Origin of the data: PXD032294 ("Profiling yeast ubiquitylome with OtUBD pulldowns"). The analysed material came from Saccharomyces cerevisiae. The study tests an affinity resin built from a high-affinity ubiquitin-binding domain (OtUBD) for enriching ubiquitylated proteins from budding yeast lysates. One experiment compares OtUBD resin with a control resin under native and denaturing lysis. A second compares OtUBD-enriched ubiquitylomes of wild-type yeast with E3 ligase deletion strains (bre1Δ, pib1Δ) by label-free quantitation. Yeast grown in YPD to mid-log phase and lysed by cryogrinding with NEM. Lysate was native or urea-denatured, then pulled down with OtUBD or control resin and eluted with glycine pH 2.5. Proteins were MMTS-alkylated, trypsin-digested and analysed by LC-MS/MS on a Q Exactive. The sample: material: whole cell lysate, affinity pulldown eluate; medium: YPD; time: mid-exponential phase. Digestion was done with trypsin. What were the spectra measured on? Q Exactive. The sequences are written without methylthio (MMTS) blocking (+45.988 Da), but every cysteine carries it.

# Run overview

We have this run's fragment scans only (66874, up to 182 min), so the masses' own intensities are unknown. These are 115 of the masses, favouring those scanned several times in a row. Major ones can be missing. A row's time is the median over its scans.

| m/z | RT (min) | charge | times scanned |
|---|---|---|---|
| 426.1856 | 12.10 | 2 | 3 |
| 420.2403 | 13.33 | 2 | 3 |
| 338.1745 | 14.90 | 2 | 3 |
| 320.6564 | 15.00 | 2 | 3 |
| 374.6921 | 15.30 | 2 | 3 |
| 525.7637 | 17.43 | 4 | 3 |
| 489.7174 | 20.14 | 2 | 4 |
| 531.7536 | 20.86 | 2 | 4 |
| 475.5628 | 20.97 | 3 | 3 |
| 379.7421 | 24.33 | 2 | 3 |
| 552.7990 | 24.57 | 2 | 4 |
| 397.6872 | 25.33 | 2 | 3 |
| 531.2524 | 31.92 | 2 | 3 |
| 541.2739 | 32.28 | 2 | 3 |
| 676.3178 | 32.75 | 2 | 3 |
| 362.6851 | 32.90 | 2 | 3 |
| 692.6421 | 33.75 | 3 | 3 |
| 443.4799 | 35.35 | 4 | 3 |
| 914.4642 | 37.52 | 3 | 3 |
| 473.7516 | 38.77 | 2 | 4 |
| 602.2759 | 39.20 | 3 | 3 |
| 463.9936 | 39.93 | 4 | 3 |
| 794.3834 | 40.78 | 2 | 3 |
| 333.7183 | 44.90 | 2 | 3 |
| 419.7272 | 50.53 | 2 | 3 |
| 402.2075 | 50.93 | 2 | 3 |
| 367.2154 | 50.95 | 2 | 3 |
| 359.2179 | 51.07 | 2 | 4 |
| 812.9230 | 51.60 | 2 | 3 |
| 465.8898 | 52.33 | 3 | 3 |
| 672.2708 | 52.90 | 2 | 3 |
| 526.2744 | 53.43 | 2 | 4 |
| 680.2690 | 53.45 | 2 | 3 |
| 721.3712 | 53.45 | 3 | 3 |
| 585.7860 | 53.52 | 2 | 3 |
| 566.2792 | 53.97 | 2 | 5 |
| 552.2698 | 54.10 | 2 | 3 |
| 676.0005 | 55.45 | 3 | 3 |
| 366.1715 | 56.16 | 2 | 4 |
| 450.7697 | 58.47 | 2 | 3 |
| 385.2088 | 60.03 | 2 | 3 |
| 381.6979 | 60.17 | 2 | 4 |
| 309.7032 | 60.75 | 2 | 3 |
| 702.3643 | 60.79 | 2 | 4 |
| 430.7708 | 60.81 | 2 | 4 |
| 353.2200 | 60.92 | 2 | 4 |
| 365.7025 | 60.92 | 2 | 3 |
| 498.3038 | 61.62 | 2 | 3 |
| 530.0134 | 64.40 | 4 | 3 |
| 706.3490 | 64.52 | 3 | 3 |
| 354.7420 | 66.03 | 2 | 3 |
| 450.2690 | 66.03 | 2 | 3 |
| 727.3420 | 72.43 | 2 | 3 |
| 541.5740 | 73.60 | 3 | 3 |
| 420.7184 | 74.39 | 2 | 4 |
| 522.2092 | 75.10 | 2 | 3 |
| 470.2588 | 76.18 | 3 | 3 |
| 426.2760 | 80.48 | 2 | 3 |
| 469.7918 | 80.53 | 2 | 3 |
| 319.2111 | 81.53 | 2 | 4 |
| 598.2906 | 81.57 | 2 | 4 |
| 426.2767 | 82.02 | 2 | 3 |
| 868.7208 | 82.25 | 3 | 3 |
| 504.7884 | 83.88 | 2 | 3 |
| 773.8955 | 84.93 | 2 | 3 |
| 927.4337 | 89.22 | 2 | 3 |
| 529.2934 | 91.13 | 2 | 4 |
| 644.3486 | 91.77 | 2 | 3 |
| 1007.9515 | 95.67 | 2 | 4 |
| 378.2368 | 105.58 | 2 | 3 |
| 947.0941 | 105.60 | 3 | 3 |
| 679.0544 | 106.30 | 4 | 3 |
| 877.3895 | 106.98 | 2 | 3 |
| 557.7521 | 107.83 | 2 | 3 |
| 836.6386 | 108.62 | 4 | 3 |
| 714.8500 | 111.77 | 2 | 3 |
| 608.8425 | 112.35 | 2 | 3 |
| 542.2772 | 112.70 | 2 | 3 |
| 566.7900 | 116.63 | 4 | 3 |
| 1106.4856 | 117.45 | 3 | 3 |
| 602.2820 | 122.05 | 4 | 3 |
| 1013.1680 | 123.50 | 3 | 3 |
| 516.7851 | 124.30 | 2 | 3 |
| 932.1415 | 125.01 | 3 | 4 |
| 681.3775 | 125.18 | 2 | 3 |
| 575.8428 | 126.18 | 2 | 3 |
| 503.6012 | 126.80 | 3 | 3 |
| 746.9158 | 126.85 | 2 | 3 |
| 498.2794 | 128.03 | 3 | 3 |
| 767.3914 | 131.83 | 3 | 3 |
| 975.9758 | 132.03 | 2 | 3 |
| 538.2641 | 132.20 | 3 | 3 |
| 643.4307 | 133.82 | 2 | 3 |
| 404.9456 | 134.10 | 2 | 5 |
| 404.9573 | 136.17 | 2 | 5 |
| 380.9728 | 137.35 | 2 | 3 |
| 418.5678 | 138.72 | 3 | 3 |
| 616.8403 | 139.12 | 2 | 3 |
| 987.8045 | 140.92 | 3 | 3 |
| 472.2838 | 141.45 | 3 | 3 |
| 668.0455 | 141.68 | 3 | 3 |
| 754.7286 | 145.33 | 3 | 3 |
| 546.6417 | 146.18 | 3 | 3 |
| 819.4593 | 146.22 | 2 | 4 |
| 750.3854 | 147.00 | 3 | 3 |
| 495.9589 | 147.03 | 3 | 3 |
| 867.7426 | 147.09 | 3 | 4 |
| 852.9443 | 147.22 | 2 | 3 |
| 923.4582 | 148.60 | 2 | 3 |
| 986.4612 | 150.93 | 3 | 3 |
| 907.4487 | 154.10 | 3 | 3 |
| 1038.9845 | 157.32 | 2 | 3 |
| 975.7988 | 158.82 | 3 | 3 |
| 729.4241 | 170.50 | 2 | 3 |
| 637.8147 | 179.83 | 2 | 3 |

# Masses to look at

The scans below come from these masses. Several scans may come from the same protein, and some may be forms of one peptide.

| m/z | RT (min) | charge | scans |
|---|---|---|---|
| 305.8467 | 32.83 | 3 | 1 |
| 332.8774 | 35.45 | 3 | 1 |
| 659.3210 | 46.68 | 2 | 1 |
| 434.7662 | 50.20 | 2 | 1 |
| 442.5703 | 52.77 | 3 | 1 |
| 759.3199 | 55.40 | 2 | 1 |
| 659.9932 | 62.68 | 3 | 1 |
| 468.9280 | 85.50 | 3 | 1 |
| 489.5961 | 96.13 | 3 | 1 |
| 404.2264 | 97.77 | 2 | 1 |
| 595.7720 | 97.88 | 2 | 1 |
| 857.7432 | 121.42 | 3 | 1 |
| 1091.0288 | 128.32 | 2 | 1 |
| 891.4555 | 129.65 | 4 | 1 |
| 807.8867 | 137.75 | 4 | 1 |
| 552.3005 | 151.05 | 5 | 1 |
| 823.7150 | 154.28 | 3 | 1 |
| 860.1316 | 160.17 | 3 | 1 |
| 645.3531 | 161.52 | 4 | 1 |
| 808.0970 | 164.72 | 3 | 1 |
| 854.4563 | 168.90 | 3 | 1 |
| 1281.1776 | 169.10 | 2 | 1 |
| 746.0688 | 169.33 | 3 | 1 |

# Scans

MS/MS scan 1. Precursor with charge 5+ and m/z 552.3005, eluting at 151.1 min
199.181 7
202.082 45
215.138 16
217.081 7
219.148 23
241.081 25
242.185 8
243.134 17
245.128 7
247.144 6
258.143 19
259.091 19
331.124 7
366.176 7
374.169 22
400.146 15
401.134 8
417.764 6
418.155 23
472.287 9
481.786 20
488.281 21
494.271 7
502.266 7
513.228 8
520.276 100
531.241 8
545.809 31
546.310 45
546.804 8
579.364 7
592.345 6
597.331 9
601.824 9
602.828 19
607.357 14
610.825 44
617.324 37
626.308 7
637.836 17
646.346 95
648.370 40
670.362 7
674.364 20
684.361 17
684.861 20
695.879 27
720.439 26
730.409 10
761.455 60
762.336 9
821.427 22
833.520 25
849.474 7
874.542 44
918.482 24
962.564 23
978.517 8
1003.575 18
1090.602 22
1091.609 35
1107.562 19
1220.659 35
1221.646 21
Fragment ions: y4 = 520.276; y5 +K = 648.370; y6 +L = 761.455; y7 +I = 874.542; y8 +E = 1003.575; y9 +S = 1090.602; y9^2 = 545.809; y10^2 +N = 602.828; y11^2 +S = 646.346; y12^2 +V = 695.879; b2 +IK = 242.185; b4 +DH = 494.271; b5 +L = 607.357; b6 +L = 720.439; b7 +L = 833.520; b8 +E = 962.564; b8^2 = 481.786; b9 +E = 1091.609; b9^2 = 546.310; b10 +E = 1220.659; b10^2 = 610.825; b11^2 +F = 684.361; y2-H2O = 258.143; y4-H2O = 502.266; y11-NH3^2 = 637.836; b10-H2O^2 = 601.824; int SN = 202.082; int LE-CO = 215.138; int SE = 217.081; int FV-CO = 219.148; int EE-H2O = 241.081; int LE = 243.134; int PF = 245.128; int FV = 247.144; int EE = 259.091; int NSE = 331.124; int DHL = 366.176; int PFE = 374.169; int SNSE = 418.155; b11^2 isotope = 684.861
Interpretation: IKDHLLLEEEFVSNSEILKPFEK (99%)
From: 26S proteasome regulatory subunit 4 homolog (RPT2, P40327)

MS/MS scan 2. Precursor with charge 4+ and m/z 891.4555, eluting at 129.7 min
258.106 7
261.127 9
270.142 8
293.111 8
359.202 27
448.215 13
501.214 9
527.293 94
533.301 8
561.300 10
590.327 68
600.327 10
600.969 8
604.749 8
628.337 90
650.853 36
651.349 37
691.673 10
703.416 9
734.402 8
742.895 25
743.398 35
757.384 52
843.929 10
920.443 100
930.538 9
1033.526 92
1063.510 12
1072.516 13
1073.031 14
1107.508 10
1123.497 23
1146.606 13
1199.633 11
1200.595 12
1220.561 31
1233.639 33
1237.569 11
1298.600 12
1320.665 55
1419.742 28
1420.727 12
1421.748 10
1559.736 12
Fragment ions: y3 +PSR = 359.202; y5 +PA = 527.293; y6 +T = 628.337; y7 +E = 757.384; y8 +Y = 920.443; y9 +I = 1033.526; y10 +I = 1146.606; y11 +S = 1233.639; y12 +S = 1320.665; y13 +V = 1419.742; b11^2 = 600.327; b12^2 +T = 650.853; b14^2 +PS = 742.895; b15^2 +W(+15.99) = 843.929; b16^3 +N = 600.969; b19^3 +ANS = 691.673; b20^2 +A = 1072.516; b20-H2O^2 = 1063.510; int TPA = 270.142; int YE = 293.111; b12^2 isotope = 651.349; b14^2 isotope = 743.398
Interpretation: HATRPPLPTLDTPSW(+15.99)NANSAVSSIIYETPAPSR (75%)
From: Acetolactate synthase small subunit, mitochondrial (ILV6, P25605), if the peptide is right

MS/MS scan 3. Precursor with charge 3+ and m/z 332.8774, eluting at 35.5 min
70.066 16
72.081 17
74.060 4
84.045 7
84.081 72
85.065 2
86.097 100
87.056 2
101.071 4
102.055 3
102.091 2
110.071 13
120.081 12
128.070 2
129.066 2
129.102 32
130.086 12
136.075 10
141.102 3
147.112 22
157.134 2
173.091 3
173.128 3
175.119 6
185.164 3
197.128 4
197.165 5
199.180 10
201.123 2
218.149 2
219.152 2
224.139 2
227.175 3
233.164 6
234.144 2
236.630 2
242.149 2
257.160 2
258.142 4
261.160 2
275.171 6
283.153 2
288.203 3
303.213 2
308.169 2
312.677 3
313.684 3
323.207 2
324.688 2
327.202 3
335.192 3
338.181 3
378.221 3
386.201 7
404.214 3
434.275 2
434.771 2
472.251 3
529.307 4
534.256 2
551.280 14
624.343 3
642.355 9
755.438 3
Fragment ions: y1 +K = 147.112; y1^2 = 74.060; y2 +S = 234.144; y3 +T = 335.192; y4 +H = 472.251; y4^2 = 236.630; y6 +GI = 642.355; y7 +L = 755.438; y7^2 = 378.221; y8^2 +I = 434.771; y1-H2O = 129.102; y1-NH3 = 130.086; y6-H2O = 624.343; y6-H2O^2 = 312.677; b6-NH3^2 = 323.207; precursor-NH3^3 = 327.202; int GIH = 308.169; immonium K-NH3 = 84.081; immonium L/I = 86.097; immonium H = 110.071
Interpretation: KILGIHTSK (99%)
From: 26S proteasome regulatory subunit 4 homolog (RPT2, P40327)

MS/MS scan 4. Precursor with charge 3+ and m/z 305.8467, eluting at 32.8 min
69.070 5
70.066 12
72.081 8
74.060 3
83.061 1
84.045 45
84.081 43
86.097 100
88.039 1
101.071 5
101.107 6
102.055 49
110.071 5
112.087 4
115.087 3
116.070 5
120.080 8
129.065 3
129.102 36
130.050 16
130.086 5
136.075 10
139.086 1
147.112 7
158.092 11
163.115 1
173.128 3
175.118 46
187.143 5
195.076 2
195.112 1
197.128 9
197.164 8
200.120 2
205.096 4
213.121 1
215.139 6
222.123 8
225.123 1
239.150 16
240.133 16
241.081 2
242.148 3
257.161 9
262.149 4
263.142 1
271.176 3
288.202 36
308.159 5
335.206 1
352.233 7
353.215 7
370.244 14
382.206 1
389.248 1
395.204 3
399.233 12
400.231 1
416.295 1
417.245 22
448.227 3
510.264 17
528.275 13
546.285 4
Fragment ions: y1 +R = 175.118; y2 +I = 288.202; y3 +E = 417.245; y4 +E = 546.285; b2 +KQ = 257.161; b3 +L = 370.244; y1-NH3 = 158.092; y2-NH3 = 271.176; y3-H2O = 399.233; y3-H2O^2 = 200.120; y4-H2O = 528.275; b2-H2O = 239.150; b2-NH3 = 240.133; b2-H2O^2 = 120.080; b3-H2O = 352.233; b3-NH3 = 353.215; a1 = 101.107; int QL = 242.148; immonium E-H2O = 84.045; immonium K-NH3 = 84.081; immonium L/I = 86.097; immonium Q = 101.071; immonium E = 102.055; immonium R-NH3 = 112.087
Interpretation: KQLEEIR (99%)
From: 26S proteasome regulatory subunit 4 homolog (RPT2, P40327)

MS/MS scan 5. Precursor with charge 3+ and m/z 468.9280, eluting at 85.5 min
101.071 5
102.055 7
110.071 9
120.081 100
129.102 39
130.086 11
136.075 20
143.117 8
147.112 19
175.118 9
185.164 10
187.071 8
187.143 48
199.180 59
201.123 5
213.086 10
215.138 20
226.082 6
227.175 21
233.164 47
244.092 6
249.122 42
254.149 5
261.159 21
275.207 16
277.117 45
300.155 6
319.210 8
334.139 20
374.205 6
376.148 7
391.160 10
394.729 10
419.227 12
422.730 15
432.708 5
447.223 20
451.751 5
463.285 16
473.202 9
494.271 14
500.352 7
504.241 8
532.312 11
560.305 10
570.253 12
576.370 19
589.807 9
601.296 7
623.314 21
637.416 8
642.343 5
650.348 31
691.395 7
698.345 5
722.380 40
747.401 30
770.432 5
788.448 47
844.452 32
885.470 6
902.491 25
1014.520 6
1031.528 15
Fragment ions: y1 +K = 147.112; y2 +K = 275.207; y4 +ST = 463.285; y5 +L = 576.370; y6 +D = 691.395; y7 +P = 788.448; y7^2 = 394.729; y8 +N = 902.491; y8^2 = 451.751; y9 +E = 1031.528; y10^2 +F = 589.807; b2 +IL = 227.175; y1-H2O = 129.102; y1-NH3 = 130.086; y7-H2O = 770.432; y8-NH3 = 885.470; a2 = 199.180; int FEN = 391.160; int LFEN = 504.241; int PDLSTK = 642.343; immonium E = 102.055; immonium F = 120.081
Interpretation: ILFENPDLSTKK (99%)
From: 26S proteasome regulatory subunit 4 homolog (RPT2, P40327)

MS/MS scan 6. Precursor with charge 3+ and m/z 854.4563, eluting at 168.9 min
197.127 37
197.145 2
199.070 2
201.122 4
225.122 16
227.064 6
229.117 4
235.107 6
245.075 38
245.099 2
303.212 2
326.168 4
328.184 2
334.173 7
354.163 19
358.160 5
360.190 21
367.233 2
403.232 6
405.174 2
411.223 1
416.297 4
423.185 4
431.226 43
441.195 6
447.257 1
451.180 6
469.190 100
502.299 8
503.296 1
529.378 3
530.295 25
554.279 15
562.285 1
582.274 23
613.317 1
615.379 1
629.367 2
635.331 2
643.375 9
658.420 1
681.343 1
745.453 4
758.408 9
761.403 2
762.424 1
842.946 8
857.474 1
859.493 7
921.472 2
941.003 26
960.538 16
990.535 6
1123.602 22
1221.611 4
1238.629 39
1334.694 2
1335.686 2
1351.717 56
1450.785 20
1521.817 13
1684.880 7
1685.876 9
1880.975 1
Fragment ions: y2 +KR = 303.212; y3 +I = 416.297; y4 +I = 529.378; y5 +E = 658.420; y6 +S = 745.453; y7 +N = 859.493; y8 +T = 960.538; y9 +Y = 1123.602; y10 +D = 1238.629; y11 +L = 1351.717; y12 +V = 1450.785; y13 +A = 1521.817; y14 +Y = 1684.880; y14^2 = 842.946; y16^2 +PV = 941.003; y17^2 +V = 990.535; b2 +(-17.03)-QI = 225.122; b3 +E = 354.163; b4 +D = 469.190; b5 +L = 582.274; b6 +V = 681.343; y10-NH3 = 1221.611; y11-NH3 = 1334.694; b4-H2O = 451.180; a2 = 197.127; a3 = 326.168; a4 = 441.195; a5 = 554.279; int DL-CO = 201.122; int ED-H2O = 227.064; int DL = 229.117; int YA = 235.107; int ED = 245.075; int DLV = 328.184; int VYA = 334.173; int IED = 358.160; int PVY = 360.190; int PVYA = 431.226; int YAVL = 447.257; int PVYAV = 530.295; int PVYAVL = 643.375; y11-NH3 isotope = 1335.686; y14 isotope = 1685.876
Interpretation: (-17.03)-QIEDLVPVYAVLDYTNSEIIKR (99%)
From: Acetolactate synthase small subunit, mitochondrial (ILV6, P25605)

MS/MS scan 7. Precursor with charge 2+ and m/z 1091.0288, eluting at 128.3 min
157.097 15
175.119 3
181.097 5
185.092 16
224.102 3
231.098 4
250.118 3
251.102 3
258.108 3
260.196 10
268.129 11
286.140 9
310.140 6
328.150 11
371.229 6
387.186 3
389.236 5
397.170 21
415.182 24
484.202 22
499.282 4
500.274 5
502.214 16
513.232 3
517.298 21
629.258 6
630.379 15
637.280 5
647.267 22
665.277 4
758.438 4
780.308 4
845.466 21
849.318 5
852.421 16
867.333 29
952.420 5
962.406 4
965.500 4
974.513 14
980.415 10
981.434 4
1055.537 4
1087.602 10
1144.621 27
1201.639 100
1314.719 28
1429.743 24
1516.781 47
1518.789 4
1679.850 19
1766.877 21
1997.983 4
Fragment ions: y2 +IK = 260.196; y3 +E = 389.236; y4 +Q = 517.298; y5 +I = 630.379; y6 +Q = 758.438; y7 +S = 845.466; y8 +E = 974.513; y9 +L = 1087.602; y10 +G = 1144.621; y11 +G = 1201.639; y12 +I = 1314.719; y13 +D = 1429.743; y14 +S = 1516.781; y15 +Y = 1679.850; y16 +S = 1766.877; b2 +SP = 185.092; b3 +T = 286.140; b4 +E = 415.182; b5 +S = 502.214; b6 +Y = 665.277; b8 +SD = 867.333; b9 +I = 980.415; y3-H2O = 371.229; y4-H2O = 499.282; y4-NH3 = 500.274; b3-H2O = 268.129; b4-H2O = 397.170; b5-H2O = 484.202; b6-H2O = 647.267; b8-H2O = 849.318; b9-H2O = 962.406; a2 = 157.097; a4 = 387.186; a6 = 637.280; a9 = 952.420; int TE = 231.098; int SY = 251.102; int QE = 258.108; int PTE-H2O = 310.140; int PTE = 328.150
Interpretation: SPTESYSDIGGLESQIQEIK (99%)
From: 26S proteasome regulatory subunit 4 homolog (RPT2, P40327)

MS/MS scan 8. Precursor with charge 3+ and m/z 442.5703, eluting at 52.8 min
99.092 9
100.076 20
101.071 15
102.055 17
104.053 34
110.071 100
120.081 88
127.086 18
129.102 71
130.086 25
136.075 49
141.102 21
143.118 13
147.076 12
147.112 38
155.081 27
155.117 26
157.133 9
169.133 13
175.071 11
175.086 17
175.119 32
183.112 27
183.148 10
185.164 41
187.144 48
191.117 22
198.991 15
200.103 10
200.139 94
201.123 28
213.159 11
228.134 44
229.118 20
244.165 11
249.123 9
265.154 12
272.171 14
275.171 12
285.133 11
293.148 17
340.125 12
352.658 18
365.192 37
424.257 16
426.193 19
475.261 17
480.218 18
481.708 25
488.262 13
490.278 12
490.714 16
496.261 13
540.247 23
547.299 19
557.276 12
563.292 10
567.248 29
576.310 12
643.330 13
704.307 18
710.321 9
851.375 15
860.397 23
Fragment ions: y1 +K = 147.112; y8 = 860.397; y11^2 +GPV = 557.276; b2 +VL = 213.159; y1-H2O = 129.102; y1-NH3 = 130.086; a2 = 185.164; immonium H = 110.071; immonium F = 120.081
Interpretation: VLGPVGGHNSNFK (90%)
From: Box C/D snoRNA protein 1 (BCD1, P38772)

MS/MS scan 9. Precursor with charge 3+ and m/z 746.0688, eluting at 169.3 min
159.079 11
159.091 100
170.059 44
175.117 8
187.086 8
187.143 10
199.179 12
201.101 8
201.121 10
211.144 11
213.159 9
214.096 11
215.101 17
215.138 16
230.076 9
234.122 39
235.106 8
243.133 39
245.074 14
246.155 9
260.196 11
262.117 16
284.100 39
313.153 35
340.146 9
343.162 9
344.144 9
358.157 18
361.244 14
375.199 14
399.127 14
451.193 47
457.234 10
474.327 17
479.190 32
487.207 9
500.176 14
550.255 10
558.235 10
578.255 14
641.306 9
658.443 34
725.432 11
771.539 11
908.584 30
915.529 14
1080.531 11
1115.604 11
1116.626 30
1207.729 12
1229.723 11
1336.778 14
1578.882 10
Fragment ions: y2 +LK = 260.196; y3 +T = 361.244; y4 +L = 474.327; y6 +AL = 658.443; y7 +I = 771.539; y8 +H = 908.584; y11 +DAI = 1207.729; y12 +E = 1336.778; y13^2 +L = 725.432; y14 +E = 1578.882; b2-NH3 = 284.100; b3-NH3 = 399.127; int DEL-H2O = 340.146; int DEL = 358.157; immonium W = 159.091
Interpretation: WNDELELEDAIHIALLTLK (99%)
From: Proteasome subunit alpha type-2 (PRE8, P23639)

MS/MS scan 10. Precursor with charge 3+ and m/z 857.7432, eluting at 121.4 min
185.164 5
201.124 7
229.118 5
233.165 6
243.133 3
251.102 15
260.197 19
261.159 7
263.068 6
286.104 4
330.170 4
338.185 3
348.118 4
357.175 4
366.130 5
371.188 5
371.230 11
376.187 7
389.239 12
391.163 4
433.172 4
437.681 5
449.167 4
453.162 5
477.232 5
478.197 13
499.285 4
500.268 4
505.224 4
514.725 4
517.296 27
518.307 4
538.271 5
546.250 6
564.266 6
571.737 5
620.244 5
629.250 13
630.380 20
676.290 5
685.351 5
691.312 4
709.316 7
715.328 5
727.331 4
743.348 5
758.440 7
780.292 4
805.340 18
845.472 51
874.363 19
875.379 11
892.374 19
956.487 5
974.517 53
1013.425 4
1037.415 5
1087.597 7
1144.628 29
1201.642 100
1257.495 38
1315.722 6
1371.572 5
Relative to scan 7, this peptide measures about 390.16 Da heavier. Recurring here: that scan's y4, y5, y6, y7, y8, y9, y10 and y11. Moved by the same mass: scan 7's b3 to 676.290 (b6 here), b4 to 805.340 (b7 here), b5 to 892.374 (b8 here), b8 to 1257.495 (b11 here).
Fragment ions: y2 +IK = 260.197; y3 +E = 389.239; y4 +Q = 517.296; y5 +I = 630.380; y6 +Q = 758.440; y7 +S = 845.472; y8 +E = 974.517; y9 +L = 1087.597; y10 +G = 1144.628; y11 +G = 1201.642; b2 +M(+15.99)D = 263.068; b3 +K = 391.163; b4 +S = 478.197; b6 +PT = 676.290; b7 +E = 805.340; b8 +S = 892.374; b10^2 +YS = 571.737; b11 +D = 1257.495; b11^2 = 629.250; y3-H2O = 371.230; y4-H2O = 499.285; y4-NH3 = 500.268; b8-H2O = 874.363; b8-H2O^2 = 437.681; b9-H2O = 1037.415; b11-H2O^2 = 620.244; int DI-CO = 201.124; int DI = 229.118; int LE = 243.133; int SY = 251.102; int YSD-H2O = 348.118; int GGLE = 357.175; int YSD = 366.130; int SYSD = 453.162
Interpretation: M(+15.99)DKSPTESYSDIGGLESQIQEIK (99%)
From: 26S proteasome regulatory subunit 4 homolog (RPT2, P40327)

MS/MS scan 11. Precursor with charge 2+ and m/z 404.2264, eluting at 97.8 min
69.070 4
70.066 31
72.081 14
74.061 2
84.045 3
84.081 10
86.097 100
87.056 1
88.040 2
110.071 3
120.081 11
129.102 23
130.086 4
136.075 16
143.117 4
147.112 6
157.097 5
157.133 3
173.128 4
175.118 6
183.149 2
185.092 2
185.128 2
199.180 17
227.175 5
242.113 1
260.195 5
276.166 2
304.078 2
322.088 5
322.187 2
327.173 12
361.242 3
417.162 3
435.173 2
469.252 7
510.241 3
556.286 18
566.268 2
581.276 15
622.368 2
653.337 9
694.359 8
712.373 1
Fragment ions: y1 +K = 147.112; y2 +L = 260.195; y3 +T = 361.242; y4 +C = 510.241; y5 +A = 581.276; y6 +L = 694.359; b2 +IL = 227.175; y1-H2O = 129.102; y1-NH3 = 130.086; a2 = 199.180; int LA-CO = 157.133; int LA = 185.128; int ACT-H2O = 304.078; int ACT = 322.088; int LACT = 435.173; immonium T = 74.061; immonium K-NH3 = 84.081; immonium L/I = 86.097
Interpretation: ILACTLK (99%)
From: Chromatin-remodeling ATPase INO80 (INO80, P53115)

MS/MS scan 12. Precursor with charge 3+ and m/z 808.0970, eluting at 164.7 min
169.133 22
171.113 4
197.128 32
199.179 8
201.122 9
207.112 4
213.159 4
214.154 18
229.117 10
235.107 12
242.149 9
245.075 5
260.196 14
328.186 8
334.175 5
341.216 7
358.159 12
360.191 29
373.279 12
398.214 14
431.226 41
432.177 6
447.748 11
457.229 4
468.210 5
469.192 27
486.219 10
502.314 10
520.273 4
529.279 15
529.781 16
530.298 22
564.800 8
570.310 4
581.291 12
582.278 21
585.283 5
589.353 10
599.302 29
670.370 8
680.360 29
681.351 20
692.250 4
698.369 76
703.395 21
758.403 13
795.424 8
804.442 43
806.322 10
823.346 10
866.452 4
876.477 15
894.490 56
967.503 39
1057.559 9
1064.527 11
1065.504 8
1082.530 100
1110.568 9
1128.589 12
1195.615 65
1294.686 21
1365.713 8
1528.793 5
Fragment ions: y2 +IK = 260.196; y3 +I = 373.279; y5 +SE = 589.353; y6 +N = 703.395; y7 +T = 804.442; y8 +Y = 967.503; y9 +D = 1082.530; y10 +L = 1195.615; y11 +V = 1294.686; y12 +A = 1365.713; y13 +Y = 1528.793; b2 +QI = 242.149; b4 +ED = 486.219; b5 +L = 599.302; b6 +V = 698.369; b7 +P = 795.424; b8 +V = 894.490; b9 +Y = 1057.559; b10 +A = 1128.589; y9-H2O = 1064.527; y9-NH3 = 1065.504; b4-H2O = 468.210; b4-NH3 = 469.192; b5-H2O = 581.291; b5-NH3 = 582.278; b6-H2O = 680.360; b8-H2O = 876.477; b10-H2O = 1110.568; a2 = 214.154; a6 = 670.370; int VP-CO = 169.133; int AV = 171.113; int VP = 197.128; int DL-CO = 201.122; int YA-CO = 207.112; int LV = 213.159; int DL = 229.117; int YA = 235.107; int ED = 245.075; int DLV = 328.186; int VYA = 334.175; int IED = 358.159; int PVY = 360.191; int PVYA = 431.226; int EDLV = 457.229; int PVYAV = 530.298
Interpretation: QIEDLVPVYAVLDYTNSEIIK (99%)
From: Acetolactate synthase small subunit, mitochondrial (ILV6, P25605)

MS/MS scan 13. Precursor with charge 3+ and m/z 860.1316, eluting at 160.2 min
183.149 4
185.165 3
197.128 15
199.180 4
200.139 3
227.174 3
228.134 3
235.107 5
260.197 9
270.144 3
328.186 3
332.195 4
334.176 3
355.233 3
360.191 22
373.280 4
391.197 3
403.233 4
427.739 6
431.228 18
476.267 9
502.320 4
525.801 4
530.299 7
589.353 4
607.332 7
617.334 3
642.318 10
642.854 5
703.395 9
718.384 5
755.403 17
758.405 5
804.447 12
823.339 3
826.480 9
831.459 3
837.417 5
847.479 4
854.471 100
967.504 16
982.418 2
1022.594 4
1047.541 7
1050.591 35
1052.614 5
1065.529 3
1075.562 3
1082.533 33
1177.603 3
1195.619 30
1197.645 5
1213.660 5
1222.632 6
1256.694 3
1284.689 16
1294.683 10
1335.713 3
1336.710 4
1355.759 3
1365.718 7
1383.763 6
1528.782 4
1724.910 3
Compared with scan 12, this peptide measures about 156.10 Da heavier. Shared peaks include that scan's y6, y7, y8, y9, y10, y11, y12 and y13. Moved by the same mass: that scan's b4 to 642.318 (b5 here), b5 to 755.403 (b6 here), b6 to 854.471 (b7 here), b8 to 1050.591 (b9 here), b9 to 1213.660 (b10 here).
Fragment ions: y2 +IK = 260.197; y3 +I = 373.280; y4 +E = 502.320; y5 +S = 589.353; y6 +N = 703.395; y7 +T = 804.447; y8 +Y = 967.504; y9 +D = 1082.533; y10 +L = 1195.619; y11 +V = 1294.683; y12 +A = 1365.718; y13 +Y = 1528.782; y15 +PV = 1724.910; b5 = 642.318; b6 +L = 755.403; b7 +V = 854.471; b7^2 = 427.739; b8^2 +P = 476.267; b9 +V = 1050.591; b9^2 = 525.801; b10 +Y = 1213.660; b10^2 = 607.332; b11 +A = 1284.689; b11^2 = 642.854; b12 +V = 1383.763; y10-H2O = 1177.603; a7 = 826.480; a9 = 1022.594; a11 = 1256.694; a12 = 1355.759; int VP = 197.128; int II-CO = 199.180; int II = 227.174; int YA = 235.107; int DLV = 328.186; int VYA = 334.176; int PVY = 360.191; int PVYA = 431.228; int PVYAV = 530.299
Interpretation: RQIEDLVPVYAVLDYTNSEIIK (99%)
From: Acetolactate synthase small subunit, mitochondrial (ILV6, P25605)

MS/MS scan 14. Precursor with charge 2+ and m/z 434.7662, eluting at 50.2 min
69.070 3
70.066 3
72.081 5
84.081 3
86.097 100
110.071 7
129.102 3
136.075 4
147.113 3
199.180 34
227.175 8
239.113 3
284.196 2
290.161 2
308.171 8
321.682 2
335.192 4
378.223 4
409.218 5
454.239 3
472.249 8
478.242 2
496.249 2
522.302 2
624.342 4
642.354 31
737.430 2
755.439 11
Relative to scan 3, the neutral mass is about 128.09 Da lighter. The peaks in common include that scan's y1, y3, y4, y6, y7 and y7^2.
Fragment ions: y1 +K = 147.113; y3 +TS = 335.192; y4 +H = 472.249; y6 +GI = 642.354; y6^2 = 321.682; y7 +L = 755.439; y7^2 = 378.223; b2 +IL = 227.175; b3 +G = 284.196; y1-H2O = 129.102; y4-H2O = 454.239; y6-H2O = 624.342; y7-H2O = 737.430; a2 = 199.180; int HT = 239.113; int GIH = 308.171; int GIHT = 409.218; immonium K-NH3 = 84.081; immonium L/I = 86.097; immonium H = 110.071
Interpretation: ILGIHTSK (99%)
From: 26S proteasome regulatory subunit 4 homolog (RPT2, P40327)

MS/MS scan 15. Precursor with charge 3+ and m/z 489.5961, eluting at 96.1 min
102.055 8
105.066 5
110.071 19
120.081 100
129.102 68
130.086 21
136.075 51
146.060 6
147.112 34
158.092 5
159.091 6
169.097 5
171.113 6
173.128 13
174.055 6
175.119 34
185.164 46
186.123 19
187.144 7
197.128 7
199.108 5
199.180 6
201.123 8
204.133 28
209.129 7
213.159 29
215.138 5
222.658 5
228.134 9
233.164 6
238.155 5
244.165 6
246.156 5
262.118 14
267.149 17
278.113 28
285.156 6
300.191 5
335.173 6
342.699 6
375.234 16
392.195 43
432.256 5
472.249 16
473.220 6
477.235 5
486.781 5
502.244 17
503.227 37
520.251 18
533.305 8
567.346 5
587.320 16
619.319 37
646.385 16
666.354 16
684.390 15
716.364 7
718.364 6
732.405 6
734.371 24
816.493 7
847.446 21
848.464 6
Fragment ions: y1 +K = 147.112; y2 +G = 204.133; y3 +M = 335.173; y4 +G = 392.195; y5 +Q = 520.251; y6 +V = 619.319; y7 +L = 732.405; b6 = 734.371; b7 +L = 847.446; y1-H2O = 129.102; y1-NH3 = 130.086; y2-H2O = 186.123; y5-NH3 = 503.227; b6-H2O = 716.364; int VQG = 285.156; int TDFL = 477.235; immonium E = 102.055; immonium F = 120.081
Interpretation: IKETDFLVQGMGK selected as M+1 (99%)
From: Box C/D snoRNA protein 1 (BCD1, P38772)

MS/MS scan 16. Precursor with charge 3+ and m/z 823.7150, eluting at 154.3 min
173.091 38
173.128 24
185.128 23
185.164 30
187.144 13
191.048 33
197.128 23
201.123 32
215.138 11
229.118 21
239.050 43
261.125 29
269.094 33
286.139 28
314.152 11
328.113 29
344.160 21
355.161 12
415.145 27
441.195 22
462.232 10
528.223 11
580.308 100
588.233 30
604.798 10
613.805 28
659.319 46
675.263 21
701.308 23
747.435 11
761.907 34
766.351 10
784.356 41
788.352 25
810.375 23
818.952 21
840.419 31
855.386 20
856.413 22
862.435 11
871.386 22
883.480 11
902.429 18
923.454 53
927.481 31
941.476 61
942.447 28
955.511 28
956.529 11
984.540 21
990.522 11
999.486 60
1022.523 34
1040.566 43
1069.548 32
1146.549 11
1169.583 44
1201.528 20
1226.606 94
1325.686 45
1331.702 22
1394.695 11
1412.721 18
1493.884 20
Fragment ions: none made
Interpretation: no confident match

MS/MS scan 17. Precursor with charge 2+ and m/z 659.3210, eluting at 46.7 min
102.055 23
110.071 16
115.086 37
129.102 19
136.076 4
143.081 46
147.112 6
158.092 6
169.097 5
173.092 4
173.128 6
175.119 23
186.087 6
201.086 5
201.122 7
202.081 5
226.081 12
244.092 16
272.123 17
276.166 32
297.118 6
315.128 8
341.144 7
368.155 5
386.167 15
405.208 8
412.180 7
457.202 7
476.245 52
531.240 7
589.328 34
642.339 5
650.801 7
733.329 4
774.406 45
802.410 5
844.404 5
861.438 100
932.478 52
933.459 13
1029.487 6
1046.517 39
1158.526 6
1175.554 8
Fragment ions: y1 +R = 175.119; y2 +T = 276.166; y3 +E = 405.208; y4 +A = 476.245; y5 +L = 589.328; y7 +NA = 774.406; y8 +S = 861.438; y9 +A = 932.478; y10 +N = 1046.517; y11 +E = 1175.554; b2 +AA = 143.081; b3 +E = 272.123; b4 +N = 386.167; b5 +A = 457.202; y1-NH3 = 158.092; y10-NH3 = 1029.487; y11-NH3 = 1158.526; b4-H2O = 368.155; a2 = 115.086; int AE-CO = 173.092; int NA = 186.087; int AE = 201.086; int SN = 202.081; int EN-H2O = 226.081; int EN = 244.092; int AEN-H2O = 297.118; int AEN = 315.128; immonium E = 102.055
Interpretation: AAENASNALAETR (99%)
From: Chromatin-remodeling ATPase INO80 (INO80, P53115)

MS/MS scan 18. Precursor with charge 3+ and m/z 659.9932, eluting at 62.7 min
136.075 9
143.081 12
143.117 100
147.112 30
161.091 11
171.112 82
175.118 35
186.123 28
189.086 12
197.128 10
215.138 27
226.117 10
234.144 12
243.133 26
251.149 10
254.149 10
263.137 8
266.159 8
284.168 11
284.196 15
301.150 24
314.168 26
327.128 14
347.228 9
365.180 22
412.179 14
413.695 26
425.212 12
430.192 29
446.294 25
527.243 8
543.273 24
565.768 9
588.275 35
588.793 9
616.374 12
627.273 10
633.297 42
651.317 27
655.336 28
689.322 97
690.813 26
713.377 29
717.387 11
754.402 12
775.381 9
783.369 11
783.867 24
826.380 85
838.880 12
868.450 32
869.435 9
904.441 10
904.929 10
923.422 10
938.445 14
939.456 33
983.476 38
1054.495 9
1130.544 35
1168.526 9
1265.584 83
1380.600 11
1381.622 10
Fragment ions: y1 +R = 175.118; y3 +SY = 425.212; y4 +Y = 588.275; y5 +T = 689.322; y6 +H = 826.380; y6^2 = 413.695; y7 +I = 939.456; y8 +D = 1054.495; y9 +N = 1168.526; y10 +P = 1265.584; y10^2 = 633.297; y11 +D = 1380.600; y11^2 = 690.813; y13^2 +GK = 783.369; y15^2 +IE = 904.441; b2 +AV = 171.112; b3 +I = 284.196; b7 = 713.377; y14-H2O^2 = 838.880; a2 = 143.117; int GK = 186.123; int IE-CO = 215.138; int IE = 243.133; int IH = 251.149; int GKD = 301.150; int DPN = 327.128; int EGKD = 430.192; immonium Y = 136.075
Interpretation: AVIEGKDPNDIHTYSYR (99%)
From: Peptidyl-prolyl cis-trans isomerase CPR4 (CPR4, P25334)

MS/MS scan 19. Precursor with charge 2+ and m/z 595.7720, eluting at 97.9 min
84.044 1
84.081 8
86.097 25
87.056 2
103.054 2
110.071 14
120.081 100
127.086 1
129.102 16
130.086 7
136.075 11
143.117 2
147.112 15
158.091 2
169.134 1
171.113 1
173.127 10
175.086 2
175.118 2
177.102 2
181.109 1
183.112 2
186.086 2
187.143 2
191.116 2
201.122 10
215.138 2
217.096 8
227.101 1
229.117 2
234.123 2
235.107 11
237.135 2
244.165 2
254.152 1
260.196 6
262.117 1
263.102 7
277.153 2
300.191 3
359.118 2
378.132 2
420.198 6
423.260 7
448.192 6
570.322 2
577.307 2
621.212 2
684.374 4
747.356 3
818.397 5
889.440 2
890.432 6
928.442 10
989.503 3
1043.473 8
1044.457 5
Fragment ions: y1 +K = 147.112; y2 +L = 260.196; y3 +Y = 423.260; y4 +F = 570.322; y5 +N = 684.374; y7 +DE = 928.442; y8 +D = 1043.473; b2 +FD = 263.102; b3 +D = 378.132; b5 +EN = 621.212; y1-H2O = 129.102; y1-NH3 = 130.086; y4-NH3^2 = 277.153; a2 = 235.107; int NF-CO = 234.123; int NF = 262.117; int DEN = 359.118; immonium E-H2O = 84.044; immonium K-NH3 = 84.081; immonium L/I = 86.097; immonium N = 87.056; immonium F = 120.081; immonium Y = 136.075
Interpretation: FDDENFYLK (99%)
From: Peptidyl-prolyl cis-trans isomerase CPR4 (CPR4, P25334)

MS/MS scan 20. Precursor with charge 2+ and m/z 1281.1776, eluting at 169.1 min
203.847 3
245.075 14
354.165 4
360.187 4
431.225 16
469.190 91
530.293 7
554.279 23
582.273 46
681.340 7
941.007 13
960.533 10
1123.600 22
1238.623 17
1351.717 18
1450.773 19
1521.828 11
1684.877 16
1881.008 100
The same neutral mass as scan 6, at another charge and at about the same time. Shared peaks include that scan's y8, y9, y10, y11, y12, y13, y14 and y16^2.
Fragment ions: y8 = 960.533; y9 +Y = 1123.600; y10 +D = 1238.623; y11 +L = 1351.717; y12 +V = 1450.773; y13 +A = 1521.828; y14 +Y = 1684.877; y16 +PV = 1881.008; y16^2 = 941.007; b3 +(-17.03)-QIE = 354.165; b4 +D = 469.190; b5 +L = 582.273; b6 +V = 681.340; a5 = 554.279; int ED = 245.075; int PVY = 360.187; int PVYA = 431.225; int PVYAV = 530.293
Interpretation: (-17.03)-QIEDLVPVYAVLDYTNSEIIKR (99%)
From: Acetolactate synthase small subunit, mitochondrial (ILV6, P25605)

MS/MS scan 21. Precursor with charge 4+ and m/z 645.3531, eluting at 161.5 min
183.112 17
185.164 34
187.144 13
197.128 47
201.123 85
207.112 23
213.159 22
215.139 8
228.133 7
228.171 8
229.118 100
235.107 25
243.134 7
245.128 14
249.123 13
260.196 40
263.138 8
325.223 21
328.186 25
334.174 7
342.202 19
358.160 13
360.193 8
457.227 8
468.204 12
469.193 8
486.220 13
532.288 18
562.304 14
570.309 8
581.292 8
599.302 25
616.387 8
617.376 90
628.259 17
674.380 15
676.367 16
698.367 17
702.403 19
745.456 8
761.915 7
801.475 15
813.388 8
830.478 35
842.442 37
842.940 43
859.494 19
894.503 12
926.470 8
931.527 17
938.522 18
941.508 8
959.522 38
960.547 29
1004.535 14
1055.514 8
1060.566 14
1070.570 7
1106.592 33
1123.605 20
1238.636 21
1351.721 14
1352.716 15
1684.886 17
Against scan 6, the neutral mass is about 17.04 Da heavier. Shared peaks include scan 6's y6, y7, y8, y9, y10, y11, y14 and y14^2. Shifted by that mass: scan 6's b4 to 486.220, b5 to 599.302, b6 to 698.367.
Fragment ions: y6 = 745.456; y7 +N = 859.494; y8 +T = 960.547; y9 +Y = 1123.605; y9^2 = 562.304; y10 +D = 1238.636; y11 +L = 1351.721; y11^2 = 676.367; y14 +YAV = 1684.886; y14^2 = 842.940; b4 = 486.220; b5 +L = 599.302; b6 +V = 698.367; b8 +PV = 894.503; y9-NH3 = 1106.592; b4-H2O = 468.204; b4-NH3 = 469.193; b5-H2O = 581.292; int DLV = 328.186; int VYA = 334.174; int IED = 358.160; int PVY = 360.193; int EDLV = 457.227; y11 isotope = 1352.716
Interpretation: QIEDLVPVYAVLDYTNSEIIKR (90%)
From: Acetolactate synthase small subunit, mitochondrial (ILV6, P25605)

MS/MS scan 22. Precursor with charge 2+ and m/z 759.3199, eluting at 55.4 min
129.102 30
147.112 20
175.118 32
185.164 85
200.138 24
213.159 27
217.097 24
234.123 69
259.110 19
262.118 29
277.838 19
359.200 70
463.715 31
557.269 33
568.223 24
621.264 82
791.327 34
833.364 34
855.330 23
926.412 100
Fragment ions: y1 +R = 175.118; y5 = 621.264; y7 +SM(+15.99) = 855.330; b2 +NF = 262.118; y5-CH4SO = 557.269; a2 = 234.123
Interpretation: NFSSNISM(+15.99)PSM(+15.99)DR (60%)
From: Chromatin-remodeling ATPase INO80 (INO80, P53115), if the peptide is right

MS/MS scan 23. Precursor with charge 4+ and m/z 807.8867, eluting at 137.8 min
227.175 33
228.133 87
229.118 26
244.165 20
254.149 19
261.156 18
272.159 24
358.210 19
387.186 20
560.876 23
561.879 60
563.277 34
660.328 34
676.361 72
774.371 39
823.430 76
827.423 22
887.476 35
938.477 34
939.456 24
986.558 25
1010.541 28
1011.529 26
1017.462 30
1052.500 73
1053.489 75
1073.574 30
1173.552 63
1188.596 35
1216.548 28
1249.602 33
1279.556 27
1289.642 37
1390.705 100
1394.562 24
Fragment ions: y5 = 660.328; y6 +N = 774.371; y8 +NE = 1017.462; y10 +FD = 1279.556; y11 +D = 1394.562; b2 +NI = 228.133
Interpretation: NIDISALAPNKNDFHAIDFDNENDEQLR (60%)
From: Chromatin-remodeling ATPase INO80 (INO80, P53115), if the peptide is right

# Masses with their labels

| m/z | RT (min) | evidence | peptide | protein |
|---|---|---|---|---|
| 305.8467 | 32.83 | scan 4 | KQLEEIR | RPT2 |
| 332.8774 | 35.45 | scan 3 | KILGIHTSK | RPT2 |
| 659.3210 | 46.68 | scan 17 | AAENASNALAETR | INO80 |
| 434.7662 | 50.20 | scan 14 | ILGIHTSK | RPT2 |
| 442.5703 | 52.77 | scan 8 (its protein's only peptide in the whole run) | VLGPVGGHNSNFK | BCD1 (rests on one peptide) |
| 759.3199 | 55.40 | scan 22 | NFSSNISM(+15.99)PSM(+15.99)DR (uncertain) | INO80, if the peptide is right |
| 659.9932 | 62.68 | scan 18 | AVIEGKDPNDIHTYSYR | CPR4 |
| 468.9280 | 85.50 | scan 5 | ILFENPDLSTKK | RPT2 |
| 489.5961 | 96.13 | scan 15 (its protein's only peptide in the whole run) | IKETDFLVQGMGK selected as M+1 | BCD1 (rests on one peptide) |
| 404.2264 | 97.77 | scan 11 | ILACTLK | INO80 |
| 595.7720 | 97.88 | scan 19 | FDDENFYLK | CPR4 |
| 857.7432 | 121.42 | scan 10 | M(+15.99)DKSPTESYSDIGGLESQIQEIK | RPT2 |
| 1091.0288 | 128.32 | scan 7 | SPTESYSDIGGLESQIQEIK | RPT2 |
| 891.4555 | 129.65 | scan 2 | HATRPPLPTLDTPSW(+15.99)NANSAVSSIIYETPAPSR (uncertain) | ILV6, if the peptide is right |
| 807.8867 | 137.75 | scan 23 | NIDISALAPNKNDFHAIDFDNENDEQLR (uncertain) | INO80, if the peptide is right |
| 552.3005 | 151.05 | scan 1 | IKDHLLLEEEFVSNSEILKPFEK | RPT2 |
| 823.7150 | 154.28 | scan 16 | unknown | - |
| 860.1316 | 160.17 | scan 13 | RQIEDLVPVYAVLDYTNSEIIK | ILV6 |
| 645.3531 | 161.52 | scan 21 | QIEDLVPVYAVLDYTNSEIIKR | ILV6 |
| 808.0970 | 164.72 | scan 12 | QIEDLVPVYAVLDYTNSEIIK | ILV6 |
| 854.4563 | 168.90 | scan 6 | (-17.03)-QIEDLVPVYAVLDYTNSEIIKR | ILV6 |
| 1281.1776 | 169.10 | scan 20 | (-17.03)-QIEDLVPVYAVLDYTNSEIIKR | ILV6 |
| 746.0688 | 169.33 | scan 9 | WNDELELEDAIHIALLTLK | PRE8 |

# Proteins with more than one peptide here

- Scans 1, 3, 4, 5, 7, 10 and 14: 7 peptides of 26S proteasome regulatory subunit 4 homolog (RPT2, P40327). These scans cover residues 65-87, 94-100, 173-195 and 348-368 of its 437 residues.
- Scans 6, 12, 13, 20 and 21: 3 peptides of Acetolactate synthase small subunit, mitochondrial (ILV6, P25605). These scans cover residues 137-159 of its 309 residues. Scan 2 may belong here too.
- Scans 8 and 15: 2 peptides of Box C/D snoRNA protein 1 (BCD1, P38772). These scans cover residues 97-109 and 187-199 of its 366 residues.
- Scans 11 and 17: 2 peptides of Chromatin-remodeling ATPase INO80 (INO80, P53115). These scans cover residues 649-661 and 701-707 of its 1489 residues. Scans 22 and 23 may belong here too.
- Scans 18 and 19: 2 peptides of Peptidyl-prolyl cis-trans isomerase CPR4 (CPR4, P25334). These scans cover residues 93-109 and 141-149 of its 318 residues.